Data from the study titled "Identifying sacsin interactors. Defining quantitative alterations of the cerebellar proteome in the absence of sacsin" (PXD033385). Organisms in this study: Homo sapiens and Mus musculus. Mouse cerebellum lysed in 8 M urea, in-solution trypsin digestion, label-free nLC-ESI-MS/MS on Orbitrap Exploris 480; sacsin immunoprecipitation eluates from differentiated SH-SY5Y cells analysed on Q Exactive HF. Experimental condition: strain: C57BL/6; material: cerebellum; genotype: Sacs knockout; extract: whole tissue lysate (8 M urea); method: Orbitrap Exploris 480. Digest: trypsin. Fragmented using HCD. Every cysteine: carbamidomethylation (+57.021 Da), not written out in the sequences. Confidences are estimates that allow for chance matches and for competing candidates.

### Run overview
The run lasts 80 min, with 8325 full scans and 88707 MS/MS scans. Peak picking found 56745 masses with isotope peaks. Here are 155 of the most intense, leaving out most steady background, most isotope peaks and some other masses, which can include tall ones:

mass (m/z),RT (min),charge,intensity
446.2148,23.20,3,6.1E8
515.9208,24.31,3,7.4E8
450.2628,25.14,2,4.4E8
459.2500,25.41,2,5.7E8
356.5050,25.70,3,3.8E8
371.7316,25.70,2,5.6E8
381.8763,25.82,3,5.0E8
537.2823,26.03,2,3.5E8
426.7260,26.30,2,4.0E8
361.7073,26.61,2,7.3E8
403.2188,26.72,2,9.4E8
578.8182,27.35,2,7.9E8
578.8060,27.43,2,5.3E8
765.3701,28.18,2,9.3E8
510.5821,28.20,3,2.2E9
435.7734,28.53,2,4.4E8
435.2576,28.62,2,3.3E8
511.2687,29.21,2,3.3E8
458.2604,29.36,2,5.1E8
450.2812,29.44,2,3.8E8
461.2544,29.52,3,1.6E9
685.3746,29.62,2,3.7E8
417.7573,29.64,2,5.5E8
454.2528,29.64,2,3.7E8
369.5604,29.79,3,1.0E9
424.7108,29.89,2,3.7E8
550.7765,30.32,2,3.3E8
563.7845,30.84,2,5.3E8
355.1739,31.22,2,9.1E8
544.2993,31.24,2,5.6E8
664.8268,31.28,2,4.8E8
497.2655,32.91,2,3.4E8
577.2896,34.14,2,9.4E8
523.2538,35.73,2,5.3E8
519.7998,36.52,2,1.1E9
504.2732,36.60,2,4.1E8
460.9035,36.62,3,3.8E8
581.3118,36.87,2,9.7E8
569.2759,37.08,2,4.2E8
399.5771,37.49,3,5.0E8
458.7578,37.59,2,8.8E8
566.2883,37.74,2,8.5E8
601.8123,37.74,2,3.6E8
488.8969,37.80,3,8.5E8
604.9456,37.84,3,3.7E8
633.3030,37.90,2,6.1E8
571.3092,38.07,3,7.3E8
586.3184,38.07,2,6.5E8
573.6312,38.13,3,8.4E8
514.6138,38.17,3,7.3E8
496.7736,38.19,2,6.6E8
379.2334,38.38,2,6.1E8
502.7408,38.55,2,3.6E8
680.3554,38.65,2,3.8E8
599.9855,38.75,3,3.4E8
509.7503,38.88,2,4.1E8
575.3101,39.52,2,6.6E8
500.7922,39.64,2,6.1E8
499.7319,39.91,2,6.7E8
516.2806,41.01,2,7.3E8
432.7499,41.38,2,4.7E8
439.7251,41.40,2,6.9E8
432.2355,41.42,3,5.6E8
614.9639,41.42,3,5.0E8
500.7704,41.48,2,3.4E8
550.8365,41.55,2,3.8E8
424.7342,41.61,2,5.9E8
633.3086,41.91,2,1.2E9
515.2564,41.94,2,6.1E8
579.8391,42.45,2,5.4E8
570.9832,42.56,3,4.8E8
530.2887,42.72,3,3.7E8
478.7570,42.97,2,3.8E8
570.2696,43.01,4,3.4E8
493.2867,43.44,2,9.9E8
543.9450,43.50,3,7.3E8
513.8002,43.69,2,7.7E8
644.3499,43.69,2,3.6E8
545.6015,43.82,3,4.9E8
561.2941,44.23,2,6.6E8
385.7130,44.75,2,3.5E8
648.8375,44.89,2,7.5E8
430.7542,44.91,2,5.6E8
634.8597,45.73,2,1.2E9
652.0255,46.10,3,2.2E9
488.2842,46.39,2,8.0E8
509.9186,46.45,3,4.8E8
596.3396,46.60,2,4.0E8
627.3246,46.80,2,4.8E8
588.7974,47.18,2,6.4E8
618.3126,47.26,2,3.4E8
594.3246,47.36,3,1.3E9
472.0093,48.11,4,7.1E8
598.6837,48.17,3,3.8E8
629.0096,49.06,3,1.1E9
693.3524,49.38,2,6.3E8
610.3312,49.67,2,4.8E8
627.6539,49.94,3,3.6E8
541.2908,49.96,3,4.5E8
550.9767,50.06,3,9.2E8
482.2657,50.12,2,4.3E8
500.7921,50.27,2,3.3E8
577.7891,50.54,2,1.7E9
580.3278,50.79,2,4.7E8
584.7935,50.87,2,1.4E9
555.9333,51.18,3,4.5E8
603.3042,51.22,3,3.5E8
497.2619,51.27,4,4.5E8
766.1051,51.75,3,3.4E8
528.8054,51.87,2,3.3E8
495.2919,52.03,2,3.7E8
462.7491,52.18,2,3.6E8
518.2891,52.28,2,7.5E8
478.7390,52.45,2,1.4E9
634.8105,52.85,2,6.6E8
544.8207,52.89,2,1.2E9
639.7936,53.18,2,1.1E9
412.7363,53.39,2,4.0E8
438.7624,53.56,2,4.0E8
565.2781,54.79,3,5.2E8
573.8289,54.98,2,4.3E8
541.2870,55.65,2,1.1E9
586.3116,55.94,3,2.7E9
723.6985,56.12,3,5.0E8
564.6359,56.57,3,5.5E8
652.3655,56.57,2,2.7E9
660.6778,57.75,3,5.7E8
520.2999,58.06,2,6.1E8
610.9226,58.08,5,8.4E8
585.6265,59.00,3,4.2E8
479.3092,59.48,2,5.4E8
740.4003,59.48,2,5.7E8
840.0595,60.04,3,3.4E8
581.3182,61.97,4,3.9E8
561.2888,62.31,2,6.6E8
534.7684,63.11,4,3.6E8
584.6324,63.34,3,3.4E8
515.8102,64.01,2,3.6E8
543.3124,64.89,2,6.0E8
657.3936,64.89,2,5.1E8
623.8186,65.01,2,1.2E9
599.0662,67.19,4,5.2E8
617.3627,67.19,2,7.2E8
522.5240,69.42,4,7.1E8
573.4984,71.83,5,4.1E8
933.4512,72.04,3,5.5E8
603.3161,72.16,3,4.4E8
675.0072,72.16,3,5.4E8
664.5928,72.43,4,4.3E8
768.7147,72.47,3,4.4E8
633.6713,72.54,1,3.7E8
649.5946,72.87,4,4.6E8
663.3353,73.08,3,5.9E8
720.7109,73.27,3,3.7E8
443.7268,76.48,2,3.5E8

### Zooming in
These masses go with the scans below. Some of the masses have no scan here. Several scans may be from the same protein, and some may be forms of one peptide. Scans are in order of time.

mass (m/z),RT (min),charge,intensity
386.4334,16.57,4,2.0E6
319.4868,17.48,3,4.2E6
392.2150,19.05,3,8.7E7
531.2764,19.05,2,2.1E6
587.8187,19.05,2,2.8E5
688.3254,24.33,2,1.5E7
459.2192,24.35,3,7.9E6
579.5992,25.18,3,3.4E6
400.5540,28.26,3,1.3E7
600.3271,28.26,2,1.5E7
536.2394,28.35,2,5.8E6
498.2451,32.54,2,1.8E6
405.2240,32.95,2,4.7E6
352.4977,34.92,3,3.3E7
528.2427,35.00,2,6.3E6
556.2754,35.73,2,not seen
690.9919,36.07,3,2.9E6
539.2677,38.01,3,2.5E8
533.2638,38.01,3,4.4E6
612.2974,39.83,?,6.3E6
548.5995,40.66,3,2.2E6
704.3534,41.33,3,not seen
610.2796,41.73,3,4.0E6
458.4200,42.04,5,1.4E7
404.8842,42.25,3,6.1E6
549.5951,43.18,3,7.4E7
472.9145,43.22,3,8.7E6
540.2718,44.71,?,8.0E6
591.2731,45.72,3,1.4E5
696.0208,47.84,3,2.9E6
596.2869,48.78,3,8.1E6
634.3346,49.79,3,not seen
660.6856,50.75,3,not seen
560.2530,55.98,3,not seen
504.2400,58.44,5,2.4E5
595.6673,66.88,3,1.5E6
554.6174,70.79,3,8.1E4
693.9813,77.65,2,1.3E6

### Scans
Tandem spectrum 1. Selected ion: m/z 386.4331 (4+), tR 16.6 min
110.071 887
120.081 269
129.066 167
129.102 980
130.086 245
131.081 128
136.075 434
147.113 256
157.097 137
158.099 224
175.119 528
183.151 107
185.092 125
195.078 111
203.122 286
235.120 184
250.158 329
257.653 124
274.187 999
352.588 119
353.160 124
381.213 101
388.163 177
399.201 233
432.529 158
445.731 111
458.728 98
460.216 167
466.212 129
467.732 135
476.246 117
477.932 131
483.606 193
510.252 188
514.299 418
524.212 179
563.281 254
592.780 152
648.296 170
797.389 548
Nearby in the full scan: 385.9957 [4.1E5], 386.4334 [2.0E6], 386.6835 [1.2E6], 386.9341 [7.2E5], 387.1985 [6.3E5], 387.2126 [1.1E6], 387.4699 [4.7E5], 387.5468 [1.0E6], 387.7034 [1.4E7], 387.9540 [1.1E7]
ID: MVQSYHPHSSDVR [0.99]
Assigned peaks:
175.119: y1
274.187: y2
476.246: y4
563.281: y5
797.389: y7
399.201: y7++
467.732: y8++
592.780: y10++
458.728: y8-H2O++
648.296: y11-NH3++
203.122: a2
235.120: internal-HP
388.163: internal-SYH
524.212: internal-PHSSD
110.071: H immonium
136.075: Y immonium

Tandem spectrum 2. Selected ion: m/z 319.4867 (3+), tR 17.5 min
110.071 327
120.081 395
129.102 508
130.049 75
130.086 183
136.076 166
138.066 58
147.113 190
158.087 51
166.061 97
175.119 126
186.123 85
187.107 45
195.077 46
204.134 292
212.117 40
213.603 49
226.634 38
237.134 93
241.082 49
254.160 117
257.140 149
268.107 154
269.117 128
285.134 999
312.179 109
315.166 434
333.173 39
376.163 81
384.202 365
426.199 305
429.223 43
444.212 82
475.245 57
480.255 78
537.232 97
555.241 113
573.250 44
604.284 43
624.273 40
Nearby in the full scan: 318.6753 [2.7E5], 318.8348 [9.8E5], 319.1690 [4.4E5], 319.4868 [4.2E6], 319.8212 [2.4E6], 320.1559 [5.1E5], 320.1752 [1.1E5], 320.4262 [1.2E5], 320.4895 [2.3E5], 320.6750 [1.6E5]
ID: FHVEEE[Dehydrated]GK [0.55]; else FHVEE[Dehydrated]EGK [0.35]
The doubt is over which residue is modified.
Assigned peaks for the first candidate:
147.113: y1
204.134: y2
315.166: y3
158.087: y3++
444.212: y4
573.250: y5
285.134: b2
384.202: b3
129.102: y1-H2O
130.086: y1-NH3
186.123: y2-H2O
187.107: y2-NH3
426.199: y4-H2O
213.603: y4-H2O++
555.241: y5-H2O
624.273: b5-H2O
257.140: a2
237.134: internal-HV
241.082: internal-EE[Dehydrated]
110.071: H immonium
120.081: F immonium

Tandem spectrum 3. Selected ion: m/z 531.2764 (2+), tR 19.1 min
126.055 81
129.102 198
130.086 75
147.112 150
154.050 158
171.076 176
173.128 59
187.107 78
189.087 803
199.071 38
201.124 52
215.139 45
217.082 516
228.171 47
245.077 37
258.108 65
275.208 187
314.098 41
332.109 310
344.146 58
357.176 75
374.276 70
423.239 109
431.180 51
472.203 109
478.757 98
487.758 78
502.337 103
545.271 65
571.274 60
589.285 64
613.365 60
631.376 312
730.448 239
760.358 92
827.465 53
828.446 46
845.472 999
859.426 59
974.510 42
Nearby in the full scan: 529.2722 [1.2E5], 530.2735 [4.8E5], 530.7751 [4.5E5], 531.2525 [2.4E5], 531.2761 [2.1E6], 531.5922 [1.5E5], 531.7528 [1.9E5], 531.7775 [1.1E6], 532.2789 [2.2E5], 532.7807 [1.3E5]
ID: SEDVEQVKK [0.99]
Assigned peaks:
147.112: y1
275.208: y2
374.276: y3
502.337: y4
631.376: y5
730.448: y6
845.472: y7
423.239: y7++
974.510: y8
487.758: y8++
217.082: b2
332.109: b3
431.180: b4
129.102: y1-H2O
130.086: y1-NH3
613.365: y5-H2O
827.465: y7-H2O
828.446: y7-NH3
478.757: y8-H2O++
199.071: b2-H2O
314.098: b3-H2O
189.087: a2
228.171: internal-VK
245.077: internal-ED
258.108: internal-EQ
344.146: internal-EDV
357.176: internal-VEQ
472.203: internal-DVEQ

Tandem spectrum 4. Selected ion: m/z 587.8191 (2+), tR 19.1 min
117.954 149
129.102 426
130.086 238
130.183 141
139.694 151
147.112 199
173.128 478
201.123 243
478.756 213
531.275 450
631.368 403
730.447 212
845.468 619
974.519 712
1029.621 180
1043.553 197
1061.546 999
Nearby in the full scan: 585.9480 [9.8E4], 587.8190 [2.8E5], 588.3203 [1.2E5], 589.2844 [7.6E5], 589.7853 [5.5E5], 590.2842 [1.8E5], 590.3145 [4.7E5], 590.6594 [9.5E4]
Against scan 3, this peptide measures about 113.09 Da heavier. The two peak together, so the shorter may have broken off the longer in the ion source. Shared peaks include that scan's y1, y5, y6, y7 and y8.
ID: LSEDVEQVKK [0.99]
Assigned peaks:
147.112: y1
631.368: y5
730.447: y6
845.468: y7
974.519: y8
1061.546: y9
531.275: y9++
201.123: b2
129.102: y1-H2O
130.086: y1-NH3
478.756: y8-H2O++
1043.553: y9-H2O
173.128: a2

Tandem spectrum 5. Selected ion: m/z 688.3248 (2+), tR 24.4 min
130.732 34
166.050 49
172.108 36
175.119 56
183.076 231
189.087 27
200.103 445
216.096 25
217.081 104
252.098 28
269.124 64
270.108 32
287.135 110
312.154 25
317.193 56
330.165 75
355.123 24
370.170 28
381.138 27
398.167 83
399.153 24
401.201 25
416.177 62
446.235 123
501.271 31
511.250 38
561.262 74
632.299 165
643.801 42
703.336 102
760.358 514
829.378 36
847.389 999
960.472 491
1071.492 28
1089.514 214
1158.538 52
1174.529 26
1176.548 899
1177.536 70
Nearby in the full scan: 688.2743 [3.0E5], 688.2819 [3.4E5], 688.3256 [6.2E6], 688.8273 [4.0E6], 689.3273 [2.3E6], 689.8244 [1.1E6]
ID: AQSELSGAADEAAR [0.99]
Assigned peaks:
175.119: y1
317.193: y3
446.235: y4
561.262: y5
632.299: y6
703.336: y7
760.358: y8
847.389: y9
960.472: y10
1089.514: y11
1176.548: y12
200.103: b2
287.135: b3
416.177: b4
829.378: y9-H2O
1158.538: y12-H2O
643.801: y13-H2O++
183.076: b2-NH3
269.124: b3-H2O
270.108: b3-NH3
398.167: b4-H2O
399.153: b4-NH3
511.250: b5-H2O
172.108: a2
189.087: internal-SE-CO
216.096: internal-QS
217.081: internal-SE
312.154: internal-SEL-H2O
330.165: internal-SEL

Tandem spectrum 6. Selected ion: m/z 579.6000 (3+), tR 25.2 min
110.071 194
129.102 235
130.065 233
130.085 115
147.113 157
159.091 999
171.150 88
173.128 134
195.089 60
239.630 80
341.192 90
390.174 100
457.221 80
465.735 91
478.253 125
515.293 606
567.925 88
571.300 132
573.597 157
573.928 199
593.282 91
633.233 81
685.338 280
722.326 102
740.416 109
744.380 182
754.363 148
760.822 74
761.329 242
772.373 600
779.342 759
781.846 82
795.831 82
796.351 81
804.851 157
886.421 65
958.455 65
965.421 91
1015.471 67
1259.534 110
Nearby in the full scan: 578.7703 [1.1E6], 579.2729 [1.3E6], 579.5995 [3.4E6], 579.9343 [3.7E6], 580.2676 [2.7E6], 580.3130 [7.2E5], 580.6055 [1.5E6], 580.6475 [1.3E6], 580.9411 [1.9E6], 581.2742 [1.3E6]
ID: WRVENSWGEDHGHK [0.98]
Assigned peaks:
147.113: y1
341.192: y3
478.253: y4
239.630: y4++
593.282: y5
722.326: y6
779.342: y7
390.174: y7++
965.421: y8
571.300: b4
685.338: b5
772.373: b6
958.455: b7
1015.471: b8
1259.534: b10
795.831: b13++
129.102: y1-H2O
130.085: y1-NH3
761.329: y7-H2O
754.363: b6-H2O
744.380: a6
573.597: parent-H2O+++
573.928: parent-NH3+++
195.089: internal-HG
110.071: H immonium
159.091: W immonium

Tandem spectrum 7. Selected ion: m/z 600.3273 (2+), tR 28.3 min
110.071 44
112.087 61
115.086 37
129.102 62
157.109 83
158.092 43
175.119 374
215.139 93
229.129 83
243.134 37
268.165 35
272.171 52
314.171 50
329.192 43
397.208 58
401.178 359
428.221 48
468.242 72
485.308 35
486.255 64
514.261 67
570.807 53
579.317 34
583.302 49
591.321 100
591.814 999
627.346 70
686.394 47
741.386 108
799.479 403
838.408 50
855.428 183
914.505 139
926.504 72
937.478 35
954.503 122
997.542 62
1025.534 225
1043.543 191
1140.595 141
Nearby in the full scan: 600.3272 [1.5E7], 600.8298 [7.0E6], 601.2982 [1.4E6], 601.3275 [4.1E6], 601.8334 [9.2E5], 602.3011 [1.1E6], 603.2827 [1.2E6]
ID: REDLLNNVAR [0.99]
Assigned peaks:
175.119: y1
686.394: y6
799.479: y7
914.505: y8
1043.543: y9
401.178: b3
514.261: b4
627.346: b5
314.171: b5++
741.386: b6
855.428: b7
428.221: b7++
954.503: b8
1025.534: b9
157.109: y1-H2O
158.092: y1-NH3
229.129: y2-NH3
838.408: b7-NH3
937.478: b8-NH3
926.504: a8
997.542: a9
591.321: parent-H2O++
591.814: parent-NH3++
112.087: R-NH3 immonium

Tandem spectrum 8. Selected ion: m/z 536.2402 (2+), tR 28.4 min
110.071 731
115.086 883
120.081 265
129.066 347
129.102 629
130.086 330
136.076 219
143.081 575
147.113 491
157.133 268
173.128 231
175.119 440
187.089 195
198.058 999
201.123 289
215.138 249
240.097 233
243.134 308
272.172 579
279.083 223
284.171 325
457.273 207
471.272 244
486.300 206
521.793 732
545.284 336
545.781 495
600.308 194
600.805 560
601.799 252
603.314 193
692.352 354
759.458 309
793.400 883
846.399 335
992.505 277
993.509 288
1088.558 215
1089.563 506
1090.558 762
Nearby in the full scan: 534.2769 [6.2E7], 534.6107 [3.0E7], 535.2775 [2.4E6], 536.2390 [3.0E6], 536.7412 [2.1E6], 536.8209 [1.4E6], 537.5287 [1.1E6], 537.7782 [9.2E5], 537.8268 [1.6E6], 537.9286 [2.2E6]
ID: M[Oxidation]MTGGFFHK [0.55]; else MM[Oxidation]TGGFFHK [0.45]
The doubt is over which residue is modified.
Assigned peaks for the first candidate:
147.113: y1
284.171: y2
692.352: y6
793.400: y7
279.083: b2
129.102: y1-H2O
130.086: y1-NH3
110.071: H immonium
120.081: F immonium

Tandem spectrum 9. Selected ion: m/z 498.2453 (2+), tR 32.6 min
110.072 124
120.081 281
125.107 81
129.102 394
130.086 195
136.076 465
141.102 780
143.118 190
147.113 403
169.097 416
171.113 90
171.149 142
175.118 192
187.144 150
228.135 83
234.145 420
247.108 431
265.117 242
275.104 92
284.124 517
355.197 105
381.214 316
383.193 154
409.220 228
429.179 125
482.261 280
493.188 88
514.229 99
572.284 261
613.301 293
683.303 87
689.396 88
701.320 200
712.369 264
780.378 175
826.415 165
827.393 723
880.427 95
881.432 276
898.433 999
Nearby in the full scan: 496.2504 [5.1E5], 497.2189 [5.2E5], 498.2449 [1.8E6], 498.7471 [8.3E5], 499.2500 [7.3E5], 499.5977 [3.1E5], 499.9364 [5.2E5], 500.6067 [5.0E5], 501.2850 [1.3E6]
ID: PADVMTFSK [0.99]
Assigned peaks:
147.113: y1
234.145: y2
381.214: y3
482.261: y4
613.301: y5
712.369: y6
827.393: y7
898.433: y8
169.097: b2
284.124: b3
383.193: b4
514.229: b5
129.102: y1-H2O
130.086: y1-NH3
880.427: y8-H2O
141.102: a2
355.197: a4
120.081: F immonium

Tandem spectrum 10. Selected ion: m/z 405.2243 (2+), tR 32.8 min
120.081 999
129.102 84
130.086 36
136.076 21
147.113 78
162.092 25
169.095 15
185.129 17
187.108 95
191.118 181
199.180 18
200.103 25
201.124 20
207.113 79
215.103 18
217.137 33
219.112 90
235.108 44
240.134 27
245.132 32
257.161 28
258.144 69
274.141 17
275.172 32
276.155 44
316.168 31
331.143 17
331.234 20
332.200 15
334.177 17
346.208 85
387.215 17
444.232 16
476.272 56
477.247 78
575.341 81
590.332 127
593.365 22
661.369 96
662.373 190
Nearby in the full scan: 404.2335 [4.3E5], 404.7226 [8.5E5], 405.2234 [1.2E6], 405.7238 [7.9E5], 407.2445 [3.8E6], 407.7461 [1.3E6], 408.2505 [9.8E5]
ID: FSVSIEK [0.95]
Assigned peaks:
147.113: y1
276.155: y2
476.272: y4
575.341: y5
662.373: y6
235.108: b2
334.177: b3
129.102: y1-H2O
130.086: y1-NH3
258.144: y2-H2O
316.168: b3-H2O
207.113: a2
187.108: internal-SV
201.124: internal-SI
274.141: internal-SVS
120.081: F immonium
Likely interfering peptide: FALMAQK, charge 2, m/z 404.72; its peaks: b2 219.112, y2 275.172, y3 346.208, y4 477.247, y5 590.332, y6 661.369

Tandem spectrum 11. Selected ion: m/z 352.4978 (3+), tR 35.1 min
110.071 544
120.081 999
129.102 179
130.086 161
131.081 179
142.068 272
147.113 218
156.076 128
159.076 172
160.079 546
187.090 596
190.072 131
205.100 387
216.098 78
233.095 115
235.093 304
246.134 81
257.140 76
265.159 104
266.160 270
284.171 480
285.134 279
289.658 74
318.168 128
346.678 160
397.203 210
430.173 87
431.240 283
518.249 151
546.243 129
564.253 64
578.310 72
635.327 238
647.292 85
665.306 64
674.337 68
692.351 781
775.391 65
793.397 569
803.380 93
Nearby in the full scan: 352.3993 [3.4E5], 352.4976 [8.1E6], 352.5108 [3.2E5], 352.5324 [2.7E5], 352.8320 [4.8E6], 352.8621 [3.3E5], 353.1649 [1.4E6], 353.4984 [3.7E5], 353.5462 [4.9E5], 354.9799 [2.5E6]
ID: MMTGGFFHK [0.99]
Assigned peaks:
147.113: y1
284.171: y2
431.240: y3
578.310: y4
289.658: y4++
635.327: y5
318.168: y5++
692.351: y6
346.678: y6++
793.397: y7
397.203: y7++
129.102: y1-H2O
130.086: y1-NH3
266.160: y2-H2O
775.391: y7-H2O
235.093: a2
131.081: internal-TG-CO
159.076: internal-TG
205.100: internal-MT-CO
216.098: internal-TGG
233.095: internal-MT
257.140: internal-FH-CO
285.134: internal-FH
110.071: H immonium
120.081: F immonium

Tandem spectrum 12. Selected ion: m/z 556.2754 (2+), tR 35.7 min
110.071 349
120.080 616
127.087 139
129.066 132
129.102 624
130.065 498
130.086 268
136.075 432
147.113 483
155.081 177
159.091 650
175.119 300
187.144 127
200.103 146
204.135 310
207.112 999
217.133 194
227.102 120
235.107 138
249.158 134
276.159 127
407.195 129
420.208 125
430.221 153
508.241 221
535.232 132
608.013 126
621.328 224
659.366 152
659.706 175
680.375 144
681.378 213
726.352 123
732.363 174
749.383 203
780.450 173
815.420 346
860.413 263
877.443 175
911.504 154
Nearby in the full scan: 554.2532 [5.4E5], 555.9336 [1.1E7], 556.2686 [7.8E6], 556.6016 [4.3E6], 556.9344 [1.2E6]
ID: SFQQLTMEK [0.99]
Assigned peaks:
147.113: y1
407.195: y3
508.241: y4
621.328: y5
749.383: y6
877.443: y7
235.107: b2
129.102: y1-H2O
130.086: y1-NH3
732.363: y6-NH3
860.413: y7-NH3
430.221: y7-H2O++
207.112: a2
120.080: F immonium

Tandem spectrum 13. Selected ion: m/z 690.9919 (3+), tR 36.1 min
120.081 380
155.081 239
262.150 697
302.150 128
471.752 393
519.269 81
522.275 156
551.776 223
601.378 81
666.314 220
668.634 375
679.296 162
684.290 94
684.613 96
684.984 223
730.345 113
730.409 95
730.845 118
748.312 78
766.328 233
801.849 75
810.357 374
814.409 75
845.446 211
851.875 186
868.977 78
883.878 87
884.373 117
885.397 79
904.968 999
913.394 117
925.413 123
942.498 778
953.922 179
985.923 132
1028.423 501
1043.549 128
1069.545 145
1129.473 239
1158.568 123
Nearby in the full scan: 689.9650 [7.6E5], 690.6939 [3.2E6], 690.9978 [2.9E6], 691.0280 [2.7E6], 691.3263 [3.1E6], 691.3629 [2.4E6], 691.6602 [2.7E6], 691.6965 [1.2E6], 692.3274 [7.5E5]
ID: GRGTFCSFDTPDEAIRNK [0.99]
Assigned peaks:
601.378: y5
845.446: y7
942.498: y8
471.752: y8++
1043.549: y9
522.275: y9++
1158.568: y10
519.269: b5
679.296: b6
766.328: b7
913.394: b8
1028.423: b9
1129.473: b10
748.312: b7-H2O
953.922: b17-H2O++
885.397: a8
684.984: parent-H2O+++
120.081: F immonium

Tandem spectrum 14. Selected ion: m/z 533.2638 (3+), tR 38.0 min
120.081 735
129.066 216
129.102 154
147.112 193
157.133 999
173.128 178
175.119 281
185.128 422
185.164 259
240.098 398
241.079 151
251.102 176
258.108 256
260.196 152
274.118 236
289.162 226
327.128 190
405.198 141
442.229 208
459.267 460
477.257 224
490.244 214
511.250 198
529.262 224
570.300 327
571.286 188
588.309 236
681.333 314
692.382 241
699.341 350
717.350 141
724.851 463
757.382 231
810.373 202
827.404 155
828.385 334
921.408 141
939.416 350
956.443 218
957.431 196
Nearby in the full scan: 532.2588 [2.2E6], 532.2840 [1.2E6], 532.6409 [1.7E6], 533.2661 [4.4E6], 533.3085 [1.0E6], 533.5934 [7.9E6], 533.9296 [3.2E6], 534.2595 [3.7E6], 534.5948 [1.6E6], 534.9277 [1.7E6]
ID: no peptide assigned

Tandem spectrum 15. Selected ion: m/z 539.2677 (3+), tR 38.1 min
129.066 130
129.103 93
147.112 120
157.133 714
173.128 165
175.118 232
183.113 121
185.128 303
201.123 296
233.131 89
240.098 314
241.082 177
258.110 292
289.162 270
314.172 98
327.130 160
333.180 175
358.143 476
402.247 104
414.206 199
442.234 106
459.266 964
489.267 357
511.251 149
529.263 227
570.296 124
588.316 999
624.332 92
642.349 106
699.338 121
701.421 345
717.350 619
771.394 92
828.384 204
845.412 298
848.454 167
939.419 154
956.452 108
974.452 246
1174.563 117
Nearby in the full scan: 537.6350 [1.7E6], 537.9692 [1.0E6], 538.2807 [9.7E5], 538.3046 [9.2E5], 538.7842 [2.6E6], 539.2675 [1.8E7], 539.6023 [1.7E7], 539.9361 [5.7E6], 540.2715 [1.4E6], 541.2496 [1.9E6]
ID: AIEQSIEQEEGLNR [0.99]
Assigned peaks:
175.118: y1
289.162: y2
402.247: y3
459.266: y4
588.316: y5
717.350: y6
845.412: y7
974.452: y8
1174.563: y10
185.128: b2
314.172: b3
442.234: b4
529.263: b5
642.349: b6
771.394: b7
570.296: y5-H2O
699.338: y6-H2O
828.384: y7-NH3
414.206: y7-H2O++
956.452: y8-H2O
511.251: b5-H2O
624.332: b6-H2O
157.133: a2
173.128: internal-SI-CO
183.113: internal-SI-H2O
201.123: internal-SI
240.098: internal-EQ-H2O
258.110: internal-EQ

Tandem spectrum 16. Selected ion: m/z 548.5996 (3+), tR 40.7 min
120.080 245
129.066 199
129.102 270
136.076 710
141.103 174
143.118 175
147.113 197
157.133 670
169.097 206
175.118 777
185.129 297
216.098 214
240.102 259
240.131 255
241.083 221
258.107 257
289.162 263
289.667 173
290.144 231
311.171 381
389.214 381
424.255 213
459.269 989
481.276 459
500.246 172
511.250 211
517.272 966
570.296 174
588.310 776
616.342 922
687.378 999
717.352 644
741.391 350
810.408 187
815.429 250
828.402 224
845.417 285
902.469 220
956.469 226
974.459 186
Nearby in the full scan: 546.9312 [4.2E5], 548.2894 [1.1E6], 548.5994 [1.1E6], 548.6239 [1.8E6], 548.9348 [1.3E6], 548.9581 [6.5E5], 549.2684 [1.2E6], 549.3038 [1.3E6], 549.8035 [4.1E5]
Against scan 15, this peptide measures about 28.00 Da heavier. Shared peaks include that scan's b2, y1, y2, y4, y5, y6, y7 and y8.
ID: AIEQS[Formyl]IEQEEGLNR [0.70]
Assigned peaks:
175.118: y1
289.162: y2
459.269: y4
588.310: y5
717.352: y6
845.417: y7
974.459: y8
185.129: b2
570.296: y5-H2O
157.133: a2

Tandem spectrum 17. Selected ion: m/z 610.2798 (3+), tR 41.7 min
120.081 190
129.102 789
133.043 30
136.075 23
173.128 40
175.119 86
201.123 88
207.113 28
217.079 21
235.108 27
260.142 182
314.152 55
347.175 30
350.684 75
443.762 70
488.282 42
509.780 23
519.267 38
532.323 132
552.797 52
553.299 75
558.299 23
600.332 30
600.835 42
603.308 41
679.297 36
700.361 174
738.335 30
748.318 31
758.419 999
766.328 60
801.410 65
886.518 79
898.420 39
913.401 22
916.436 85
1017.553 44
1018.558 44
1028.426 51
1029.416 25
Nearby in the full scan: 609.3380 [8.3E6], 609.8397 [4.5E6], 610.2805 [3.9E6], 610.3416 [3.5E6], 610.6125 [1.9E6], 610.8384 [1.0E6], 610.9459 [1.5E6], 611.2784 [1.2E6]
Against scan 13, this peptide measures about 242.14 Da lighter. Recurring here: that scan's b5, b6, b7, b8 and b9. Shifted by that mass, divided by the ion's charge: scan 13's y7 to 603.308 (y5 here), y8 to 700.361 (y6 here), y8++ to 350.684 (y6++ here), y9 to 801.410 (y7 here), y10 to 916.436 (y8 here).
ID: GRGTFCSFDTPDEAIR [0.99]
Assigned peaks:
175.119: y1
488.282: y4
603.308: y5
700.361: y6
350.684: y6++
801.410: y7
916.436: y8
519.267: b5
679.297: b6
766.328: b7
913.401: b8
1028.426: b9
898.420: y8-H2O
748.318: b7-H2O
738.335: a7
120.081: F immonium
133.043: C(cam) immonium
Likely interfering peptide: LSMKPEPLFR, charge 2, m/z 609.34; its peaks: b2 201.123, y4 532.323, y6 758.419, y7 886.518, y8 1017.553

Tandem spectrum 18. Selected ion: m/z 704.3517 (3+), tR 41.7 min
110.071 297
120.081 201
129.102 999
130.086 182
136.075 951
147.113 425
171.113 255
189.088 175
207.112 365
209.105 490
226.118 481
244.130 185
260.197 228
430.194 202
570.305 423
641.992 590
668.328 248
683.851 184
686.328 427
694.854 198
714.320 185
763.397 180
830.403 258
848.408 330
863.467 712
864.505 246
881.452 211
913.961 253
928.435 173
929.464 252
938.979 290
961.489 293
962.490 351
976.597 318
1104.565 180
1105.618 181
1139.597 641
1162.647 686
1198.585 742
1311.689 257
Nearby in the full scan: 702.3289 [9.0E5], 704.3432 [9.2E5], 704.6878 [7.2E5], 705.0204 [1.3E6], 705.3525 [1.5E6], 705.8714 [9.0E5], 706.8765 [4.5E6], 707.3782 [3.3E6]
ID: YADGPQLYVTEQTRNDIK [0.90]
Assigned peaks:
147.113: y1
260.197: y2
1104.565: y9
683.851: y11++
881.452: y15++
938.979: y16++
129.102: y1-H2O
130.086: y1-NH3
207.112: a2
136.075: Y immonium

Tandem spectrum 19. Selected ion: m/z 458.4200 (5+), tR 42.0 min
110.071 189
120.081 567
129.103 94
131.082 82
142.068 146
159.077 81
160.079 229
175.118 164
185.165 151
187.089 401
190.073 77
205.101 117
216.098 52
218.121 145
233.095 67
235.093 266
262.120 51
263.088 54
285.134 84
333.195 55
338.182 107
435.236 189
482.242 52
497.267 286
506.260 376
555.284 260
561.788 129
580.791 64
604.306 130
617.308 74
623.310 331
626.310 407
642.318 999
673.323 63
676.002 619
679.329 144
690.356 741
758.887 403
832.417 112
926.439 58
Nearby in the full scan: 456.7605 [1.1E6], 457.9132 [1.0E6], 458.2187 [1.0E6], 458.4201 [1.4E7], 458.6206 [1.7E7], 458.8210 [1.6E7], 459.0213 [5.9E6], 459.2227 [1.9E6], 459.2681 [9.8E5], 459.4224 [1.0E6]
ID: MMTGGFFHKEEFRPSAPYR [0.99]
Assigned peaks:
175.118: y1
338.182: y2
435.236: y3
218.121: y3++
690.356: y6
497.267: y8++
561.788: y9++
626.310: y10++
758.887: y12++
506.260: y12+++
832.417: y13++
555.284: y13+++
604.306: y14+++
623.310: y15+++
642.318: y16+++
676.002: y17+++
263.088: b2
673.323: y6-NH3
617.308: y10-H2O++
235.093: a2
131.082: internal-TG-CO
159.077: internal-TG
205.101: internal-MT-CO
216.098: internal-TGG
233.095: internal-MT
262.120: internal-GGF
285.134: internal-FH
110.071: H immonium
120.081: F immonium

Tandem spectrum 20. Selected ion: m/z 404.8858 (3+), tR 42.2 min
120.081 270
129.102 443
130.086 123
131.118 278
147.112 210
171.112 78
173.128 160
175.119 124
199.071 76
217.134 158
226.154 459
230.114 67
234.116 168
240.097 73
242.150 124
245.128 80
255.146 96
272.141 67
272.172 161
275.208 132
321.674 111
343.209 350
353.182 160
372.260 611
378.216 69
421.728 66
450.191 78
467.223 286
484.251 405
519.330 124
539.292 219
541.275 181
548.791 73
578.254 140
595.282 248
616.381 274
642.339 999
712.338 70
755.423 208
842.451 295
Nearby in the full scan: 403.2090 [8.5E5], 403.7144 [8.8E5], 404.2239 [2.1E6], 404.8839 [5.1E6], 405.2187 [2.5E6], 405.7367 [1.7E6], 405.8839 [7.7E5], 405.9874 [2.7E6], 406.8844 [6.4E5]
ID: LQESLMS[Dehydrated]VAPR [0.85]
Assigned peaks:
175.119: y1
272.172: y2
343.209: y3
642.339: y6
321.674: y6++
755.423: y7
378.216: y7++
842.451: y8
421.728: y8++
242.150: b2
255.146: y2-NH3
541.275: y10-H2O++
353.182: b3-H2O

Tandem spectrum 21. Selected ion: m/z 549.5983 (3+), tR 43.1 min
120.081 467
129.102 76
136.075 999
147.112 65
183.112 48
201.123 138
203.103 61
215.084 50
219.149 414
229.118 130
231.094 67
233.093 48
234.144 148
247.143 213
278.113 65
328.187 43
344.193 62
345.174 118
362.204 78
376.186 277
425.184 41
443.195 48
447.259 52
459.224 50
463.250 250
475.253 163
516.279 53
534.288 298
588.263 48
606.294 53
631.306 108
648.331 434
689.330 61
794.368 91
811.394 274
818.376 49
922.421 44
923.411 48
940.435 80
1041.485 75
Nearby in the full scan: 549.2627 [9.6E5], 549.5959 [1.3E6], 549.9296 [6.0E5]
ID: FVEVMTEYNATQSK [0.90]
Assigned peaks:
147.112: y1
234.144: y2
362.204: y3
463.250: y4
534.288: y5
648.331: y6
811.394: y7
940.435: y8
1041.485: y9
247.143: b2
376.186: b3
475.253: b4
606.294: b5
129.102: y1-H2O
344.193: y3-H2O
345.174: y3-NH3
516.279: y5-H2O
631.306: y6-NH3
794.368: y7-NH3
922.421: y8-H2O
923.411: y8-NH3
689.330: b6-H2O
818.376: b7-H2O
219.149: a2
447.259: a4
201.123: internal-VE-CO
215.084: internal-MT-H2O
229.118: internal-VE
233.093: internal-MT
278.113: internal-YN
328.187: internal-VEV
459.224: internal-VEVM
120.081: F immonium
136.075: Y immonium

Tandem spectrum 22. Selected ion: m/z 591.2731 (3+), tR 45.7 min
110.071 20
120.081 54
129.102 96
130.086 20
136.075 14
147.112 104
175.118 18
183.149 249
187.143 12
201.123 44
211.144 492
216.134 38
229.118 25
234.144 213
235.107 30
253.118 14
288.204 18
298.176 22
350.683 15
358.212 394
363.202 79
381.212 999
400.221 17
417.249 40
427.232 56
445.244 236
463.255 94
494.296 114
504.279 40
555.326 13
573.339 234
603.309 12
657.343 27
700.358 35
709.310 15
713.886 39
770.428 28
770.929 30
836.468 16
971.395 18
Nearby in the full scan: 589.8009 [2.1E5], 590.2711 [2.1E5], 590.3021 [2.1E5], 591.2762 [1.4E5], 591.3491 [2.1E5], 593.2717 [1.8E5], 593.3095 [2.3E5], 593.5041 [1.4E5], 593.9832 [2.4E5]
Relative to scan 17, the neutral mass is about 57.02 Da lighter. Recurring here: scan 17's y1, y5, y6 and y6++. Moved by the same mass: that scan's b7 to 709.310 (b6 here), b9 to 971.395 (b8 here).
ID: RGTFCSFDTPDEAIR [0.80]
Assigned peaks:
175.118: y1
288.204: y2
603.309: y5
700.358: y6
350.683: y6++
709.310: b6
971.395: b8
120.081: F immonium

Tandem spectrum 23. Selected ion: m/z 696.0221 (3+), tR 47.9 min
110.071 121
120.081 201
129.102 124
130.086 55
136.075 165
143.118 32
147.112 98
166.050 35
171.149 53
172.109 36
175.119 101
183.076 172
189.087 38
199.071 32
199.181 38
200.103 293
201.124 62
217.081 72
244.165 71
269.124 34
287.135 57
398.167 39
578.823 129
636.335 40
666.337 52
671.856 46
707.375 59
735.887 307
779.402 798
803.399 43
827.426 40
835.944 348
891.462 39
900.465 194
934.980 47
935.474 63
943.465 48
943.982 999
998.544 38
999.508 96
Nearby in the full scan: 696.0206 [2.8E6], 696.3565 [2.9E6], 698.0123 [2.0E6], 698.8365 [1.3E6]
Compared with scan 5, the neutral mass is about 710.41 Da heavier. The peaks in common include scan 5's b2, b3 and y1.
ID: AQSELSGAADEAARAEIQIR [0.99]
Assigned peaks:
175.119: y1
578.823: y10++
636.335: y11++
671.856: y12++
707.375: y13++
735.887: y14++
779.402: y15++
835.944: y16++
900.465: y17++
943.982: y18++
200.103: b2
287.135: b3
827.426: y16-NH3++
891.462: y17-H2O++
934.980: y18-H2O++
935.474: y18-NH3++
183.076: b2-NH3
269.124: b3-H2O
398.167: b4-H2O
172.109: a2
189.087: internal-SE-CO
199.071: internal-SE-H2O
201.124: internal-LS
217.081: internal-SE

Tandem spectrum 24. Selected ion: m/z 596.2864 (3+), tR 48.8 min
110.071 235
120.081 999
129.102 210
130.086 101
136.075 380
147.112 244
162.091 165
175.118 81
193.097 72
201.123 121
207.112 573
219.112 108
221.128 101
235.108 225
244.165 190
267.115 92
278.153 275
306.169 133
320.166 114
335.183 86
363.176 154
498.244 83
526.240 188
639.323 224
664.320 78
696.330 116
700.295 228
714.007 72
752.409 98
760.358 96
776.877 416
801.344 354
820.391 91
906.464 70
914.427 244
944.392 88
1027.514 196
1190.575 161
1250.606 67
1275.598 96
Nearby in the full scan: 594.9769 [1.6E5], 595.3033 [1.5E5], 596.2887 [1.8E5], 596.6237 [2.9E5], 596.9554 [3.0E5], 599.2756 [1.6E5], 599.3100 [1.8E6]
ID: FSPGAHYLLTGSYDMK [0.99]
Assigned peaks:
147.112: y1
278.153: y2
700.295: y6
801.344: y7
914.427: y8
1027.514: y9
1190.575: y10
664.320: y11++
776.877: y14++
820.391: y15++
235.108: b2
129.102: y1-H2O
130.086: y1-NH3
207.112: a2
363.176: internal-PGAH
526.240: internal-PGAHY
639.323: internal-PGAHYL
110.071: H immonium
120.081: F immonium
136.075: Y immonium

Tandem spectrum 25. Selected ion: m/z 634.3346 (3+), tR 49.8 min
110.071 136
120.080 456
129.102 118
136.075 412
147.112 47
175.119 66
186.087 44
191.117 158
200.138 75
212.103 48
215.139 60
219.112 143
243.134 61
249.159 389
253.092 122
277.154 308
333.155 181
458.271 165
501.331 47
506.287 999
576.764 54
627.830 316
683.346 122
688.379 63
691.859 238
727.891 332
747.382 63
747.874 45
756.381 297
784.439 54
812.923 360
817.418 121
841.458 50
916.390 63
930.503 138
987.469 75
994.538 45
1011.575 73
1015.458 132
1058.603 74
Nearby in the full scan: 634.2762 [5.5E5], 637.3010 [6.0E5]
ID: YLLEQGADPNIADRLGR [0.99]
Assigned peaks:
175.119: y1
1011.575: y9
506.287: y9++
627.830: y12++
691.859: y13++
756.381: y14++
812.923: y15++
277.154: b2
987.469: b9
994.538: y9-NH3
683.346: y13-NH3++
747.382: y14-H2O++
747.874: y14-NH3++
249.159: a2
186.087: internal-QG
212.103: internal-PN
215.139: internal-LE-CO
243.134: internal-LE
136.075: Y immonium

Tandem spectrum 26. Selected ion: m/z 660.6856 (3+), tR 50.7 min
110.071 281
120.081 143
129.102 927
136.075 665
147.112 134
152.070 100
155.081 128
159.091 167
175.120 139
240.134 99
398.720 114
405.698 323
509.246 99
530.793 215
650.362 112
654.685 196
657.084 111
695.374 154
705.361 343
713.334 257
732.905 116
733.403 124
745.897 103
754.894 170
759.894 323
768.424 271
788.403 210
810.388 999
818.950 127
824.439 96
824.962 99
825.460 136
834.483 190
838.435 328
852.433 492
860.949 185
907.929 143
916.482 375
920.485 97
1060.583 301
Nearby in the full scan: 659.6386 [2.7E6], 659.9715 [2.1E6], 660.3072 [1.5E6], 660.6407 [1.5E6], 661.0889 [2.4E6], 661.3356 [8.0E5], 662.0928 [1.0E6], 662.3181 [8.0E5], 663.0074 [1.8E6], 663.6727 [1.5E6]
ID: ETIKVPDHPEALSFQIR [0.90]
Assigned peaks:
175.120: y1
650.362: y5
834.483: y7
1060.583: y9
530.793: y9++
705.361: y12++
754.894: y13++
818.950: y14++
920.485: b8
745.897: y13-H2O++
654.685: parent-H2O+++
110.071: H immonium
120.081: F immonium

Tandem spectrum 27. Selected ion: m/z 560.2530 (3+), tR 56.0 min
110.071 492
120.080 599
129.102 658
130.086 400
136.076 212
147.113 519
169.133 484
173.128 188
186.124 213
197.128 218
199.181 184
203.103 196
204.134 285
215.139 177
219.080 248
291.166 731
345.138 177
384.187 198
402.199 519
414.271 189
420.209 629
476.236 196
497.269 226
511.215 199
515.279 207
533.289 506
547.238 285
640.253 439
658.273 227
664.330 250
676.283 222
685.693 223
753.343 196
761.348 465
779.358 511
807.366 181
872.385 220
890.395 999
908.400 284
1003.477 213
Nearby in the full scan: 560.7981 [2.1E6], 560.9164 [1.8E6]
ID: TTTNEELE[Dehydrated]DMLESGK [0.40]; else TTTNEELED[Dehydrated]MLESGK [0.40]
The doubt is over which residue is modified.
Assigned peaks for the first candidate:
147.113: y1
204.134: y2
291.166: y3
420.209: y4
533.289: y5
664.330: y6
779.358: y7
890.395: y8
1003.477: y9
203.103: b2
547.238: b5
676.283: b6
129.102: y1-H2O
130.086: y1-NH3
186.124: y2-H2O
402.199: y4-H2O
515.279: y5-H2O
761.348: y7-H2O
872.385: y8-H2O
658.273: b6-H2O
345.138: internal-TNE

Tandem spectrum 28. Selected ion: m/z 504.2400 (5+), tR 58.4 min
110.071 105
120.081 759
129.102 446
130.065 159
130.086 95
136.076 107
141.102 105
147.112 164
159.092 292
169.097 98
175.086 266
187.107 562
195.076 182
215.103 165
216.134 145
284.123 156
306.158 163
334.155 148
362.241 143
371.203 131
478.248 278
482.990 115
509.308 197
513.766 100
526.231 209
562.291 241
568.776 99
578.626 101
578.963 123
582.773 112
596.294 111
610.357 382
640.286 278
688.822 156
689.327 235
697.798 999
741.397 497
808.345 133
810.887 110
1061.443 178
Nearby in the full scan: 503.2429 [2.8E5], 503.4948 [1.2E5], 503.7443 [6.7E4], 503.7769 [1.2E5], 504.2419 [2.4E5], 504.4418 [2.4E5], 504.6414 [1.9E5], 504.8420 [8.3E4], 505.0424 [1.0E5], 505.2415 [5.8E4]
ID: FWAHEHWGLDDPADVMTFSKK [0.99]
Assigned peaks:
147.112: y1
362.241: y3
509.308: y4
610.357: y5
741.397: y6
371.203: y6++
478.248: y8++
513.766: y9++
562.291: y10++
334.155: b2
808.345: b6
526.231: b8++
582.773: b9++
640.286: b10++
697.798: b11++
129.102: y1-H2O
130.086: y1-NH3
306.158: a2
141.102: internal-PA-CO
169.097: internal-PA
187.107: internal-DV-CO
215.103: internal-DV
216.134: internal-SK
284.123: internal-DPA
110.071: H immonium
120.081: F immonium
159.092: W immonium

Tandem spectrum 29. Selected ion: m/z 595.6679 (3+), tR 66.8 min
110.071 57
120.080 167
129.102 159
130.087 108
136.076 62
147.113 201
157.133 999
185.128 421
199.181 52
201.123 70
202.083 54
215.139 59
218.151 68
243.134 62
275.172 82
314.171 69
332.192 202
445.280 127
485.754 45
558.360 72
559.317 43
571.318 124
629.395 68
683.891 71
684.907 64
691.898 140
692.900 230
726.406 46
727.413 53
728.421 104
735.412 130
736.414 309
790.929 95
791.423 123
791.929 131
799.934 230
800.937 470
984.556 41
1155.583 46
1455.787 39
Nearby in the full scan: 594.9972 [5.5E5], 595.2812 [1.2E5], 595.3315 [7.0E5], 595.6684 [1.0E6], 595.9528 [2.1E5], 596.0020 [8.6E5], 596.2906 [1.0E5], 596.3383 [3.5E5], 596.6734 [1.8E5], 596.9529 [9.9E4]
ID: ALESPERP[Oxidation]FLAILGGAK [0.35]; else ALESP[Oxidation]ERPFLAILGGAK [0.35]
The doubt is over which residue is modified.
Assigned peaks for the first candidate:
147.113: y1
218.151: y2
275.172: y3
332.192: y4
445.280: y5
558.360: y6
629.395: y7
692.900: y13++
736.414: y14++
800.937: y15++
185.128: b2
314.171: b3
727.413: b13++
129.102: y1-H2O
130.087: y1-NH3
201.123: y2-NH3
683.891: y13-H2O++
791.929: y15-H2O++
157.133: a2
215.139: internal-LE-CO
243.134: internal-LE
120.080: F immonium

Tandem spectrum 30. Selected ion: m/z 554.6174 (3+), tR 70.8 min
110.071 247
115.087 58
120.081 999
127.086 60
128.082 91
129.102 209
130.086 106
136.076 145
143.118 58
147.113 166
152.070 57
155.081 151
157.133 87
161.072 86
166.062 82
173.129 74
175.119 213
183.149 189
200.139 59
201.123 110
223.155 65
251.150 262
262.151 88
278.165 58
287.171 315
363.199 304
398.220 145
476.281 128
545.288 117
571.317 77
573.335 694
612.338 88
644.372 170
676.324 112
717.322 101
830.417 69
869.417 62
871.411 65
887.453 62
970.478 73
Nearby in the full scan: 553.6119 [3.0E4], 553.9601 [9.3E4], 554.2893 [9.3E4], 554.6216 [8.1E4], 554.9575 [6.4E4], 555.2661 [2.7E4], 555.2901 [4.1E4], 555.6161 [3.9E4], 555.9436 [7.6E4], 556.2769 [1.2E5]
ID: none found

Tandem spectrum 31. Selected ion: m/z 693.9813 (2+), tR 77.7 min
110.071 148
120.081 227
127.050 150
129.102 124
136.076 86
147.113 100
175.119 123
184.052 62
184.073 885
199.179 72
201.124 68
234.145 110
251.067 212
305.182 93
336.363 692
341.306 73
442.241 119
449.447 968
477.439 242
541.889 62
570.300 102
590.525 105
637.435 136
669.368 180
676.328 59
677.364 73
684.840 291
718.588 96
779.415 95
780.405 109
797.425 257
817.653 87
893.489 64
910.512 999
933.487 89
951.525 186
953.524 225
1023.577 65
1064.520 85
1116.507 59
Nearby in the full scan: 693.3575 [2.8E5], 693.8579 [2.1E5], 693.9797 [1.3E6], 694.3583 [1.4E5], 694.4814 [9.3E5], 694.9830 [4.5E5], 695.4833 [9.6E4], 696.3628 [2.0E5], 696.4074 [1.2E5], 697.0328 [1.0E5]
ID: unidentified

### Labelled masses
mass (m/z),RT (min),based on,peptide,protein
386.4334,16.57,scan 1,MVQSYHPHSSDVR,Wdr47
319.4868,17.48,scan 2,FHVEEE[Dehydrated]GK (site uncertain),Pgk1 (or a close relative)
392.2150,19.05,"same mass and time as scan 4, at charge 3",LSEDVEQVKK,Stx1b
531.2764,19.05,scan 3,SEDVEQVKK,Stx1b
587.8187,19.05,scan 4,LSEDVEQVKK,Stx1b
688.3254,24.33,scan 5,AQSELSGAADEAAR,Atp5f1d
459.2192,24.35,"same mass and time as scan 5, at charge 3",AQSELSGAADEAAR,Atp5f1d
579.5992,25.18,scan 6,WRVENSWGEDHGHK,Blmh
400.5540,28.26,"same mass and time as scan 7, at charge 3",REDLLNNVAR,Abat
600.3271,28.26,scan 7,REDLLNNVAR,Abat
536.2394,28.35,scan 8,M[Oxidation]MTGGFFHK (site uncertain),Abat
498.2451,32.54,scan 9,PADVMTFSK,Abat
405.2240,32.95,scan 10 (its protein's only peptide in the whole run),FSVSIEK,Mylk (rests on one peptide)
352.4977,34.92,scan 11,MMTGGFFHK,Abat
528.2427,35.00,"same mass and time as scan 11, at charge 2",MMTGGFFHK,Abat
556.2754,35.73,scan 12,SFQQLTMEK,Tacc1
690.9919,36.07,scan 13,GRGTFCSFDTPDEAIRNK,Abat
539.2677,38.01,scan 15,AIEQSIEQEEGLNR,Stx1b
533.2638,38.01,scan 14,not assigned,-
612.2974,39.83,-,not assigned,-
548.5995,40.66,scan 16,AIEQS[Formyl]IEQEEGLNR (uncertain),"Stx1b, if the peptide is right"
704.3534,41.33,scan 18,YADGPQLYVTEQTRNDIK,Elmo2
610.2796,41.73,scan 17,GRGTFCSFDTPDEAIR,Abat
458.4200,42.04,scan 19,MMTGGFFHKEEFRPSAPYR,Abat
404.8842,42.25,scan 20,LQESLMS[Dehydrated]VAPR,Abat
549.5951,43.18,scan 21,FVEVMTEYNATQSK,Stx1b
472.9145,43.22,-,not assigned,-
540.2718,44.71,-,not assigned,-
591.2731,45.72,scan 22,RGTFCSFDTPDEAIR (uncertain),"Abat, if the peptide is right"
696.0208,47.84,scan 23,AQSELSGAADEAARAEIQIR,Atp5f1d
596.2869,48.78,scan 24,FSPGAHYLLTGSYDMK,Wdr47
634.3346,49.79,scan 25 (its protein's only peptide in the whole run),YLLEQGADPNIADRLGR,ANKRD34A (rests on one peptide)
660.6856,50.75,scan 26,ETIKVPDHPEALSFQIR,Prex1
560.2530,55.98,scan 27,TTTNEELE[Dehydrated]DMLESGK (only a guess),"Stx1b, if the peptide is right"
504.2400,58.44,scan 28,FWAHEHWGLDDPADVMTFSKK,Abat
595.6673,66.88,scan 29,ALESPERP[Oxidation]FLAILGGAK (only a guess),"Pgk1, if the peptide is right"
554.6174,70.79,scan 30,not assigned,-
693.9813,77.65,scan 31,not assigned,-

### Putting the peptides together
- Scans 1 and 24: 2 peptides of WD repeat-containing protein 47 (Wdr47, Q8CGF6). These scans cover residues 835-847 and 851-866 of its 920 residues.
- Scans 3, 4, 15 and 21: 4 peptides of Syntaxin-1B (Stx1b, P61264). These scans cover residues 46-55, 94-107 and 126-139 of its 288 residues. Scans 16 and 27 may belong here too.
- Scans 5 and 23: 2 peptides of ATP synthase F(1) complex subunit delta, mitochondrial (Atp5f1d, Q9D3D9). These scans cover residues 137-156 of its 168 residues.
- Scans 7, 8, 9, 11, 13, 17, 19, 20 and 28: 8 peptides of 4-aminobutyrate aminotransferase, mitochondrial (Abat, P61922). These scans cover residues 143-153, 338-377, 401-410 and 435-452 of its 500 residues. Scan 22 may belong here too.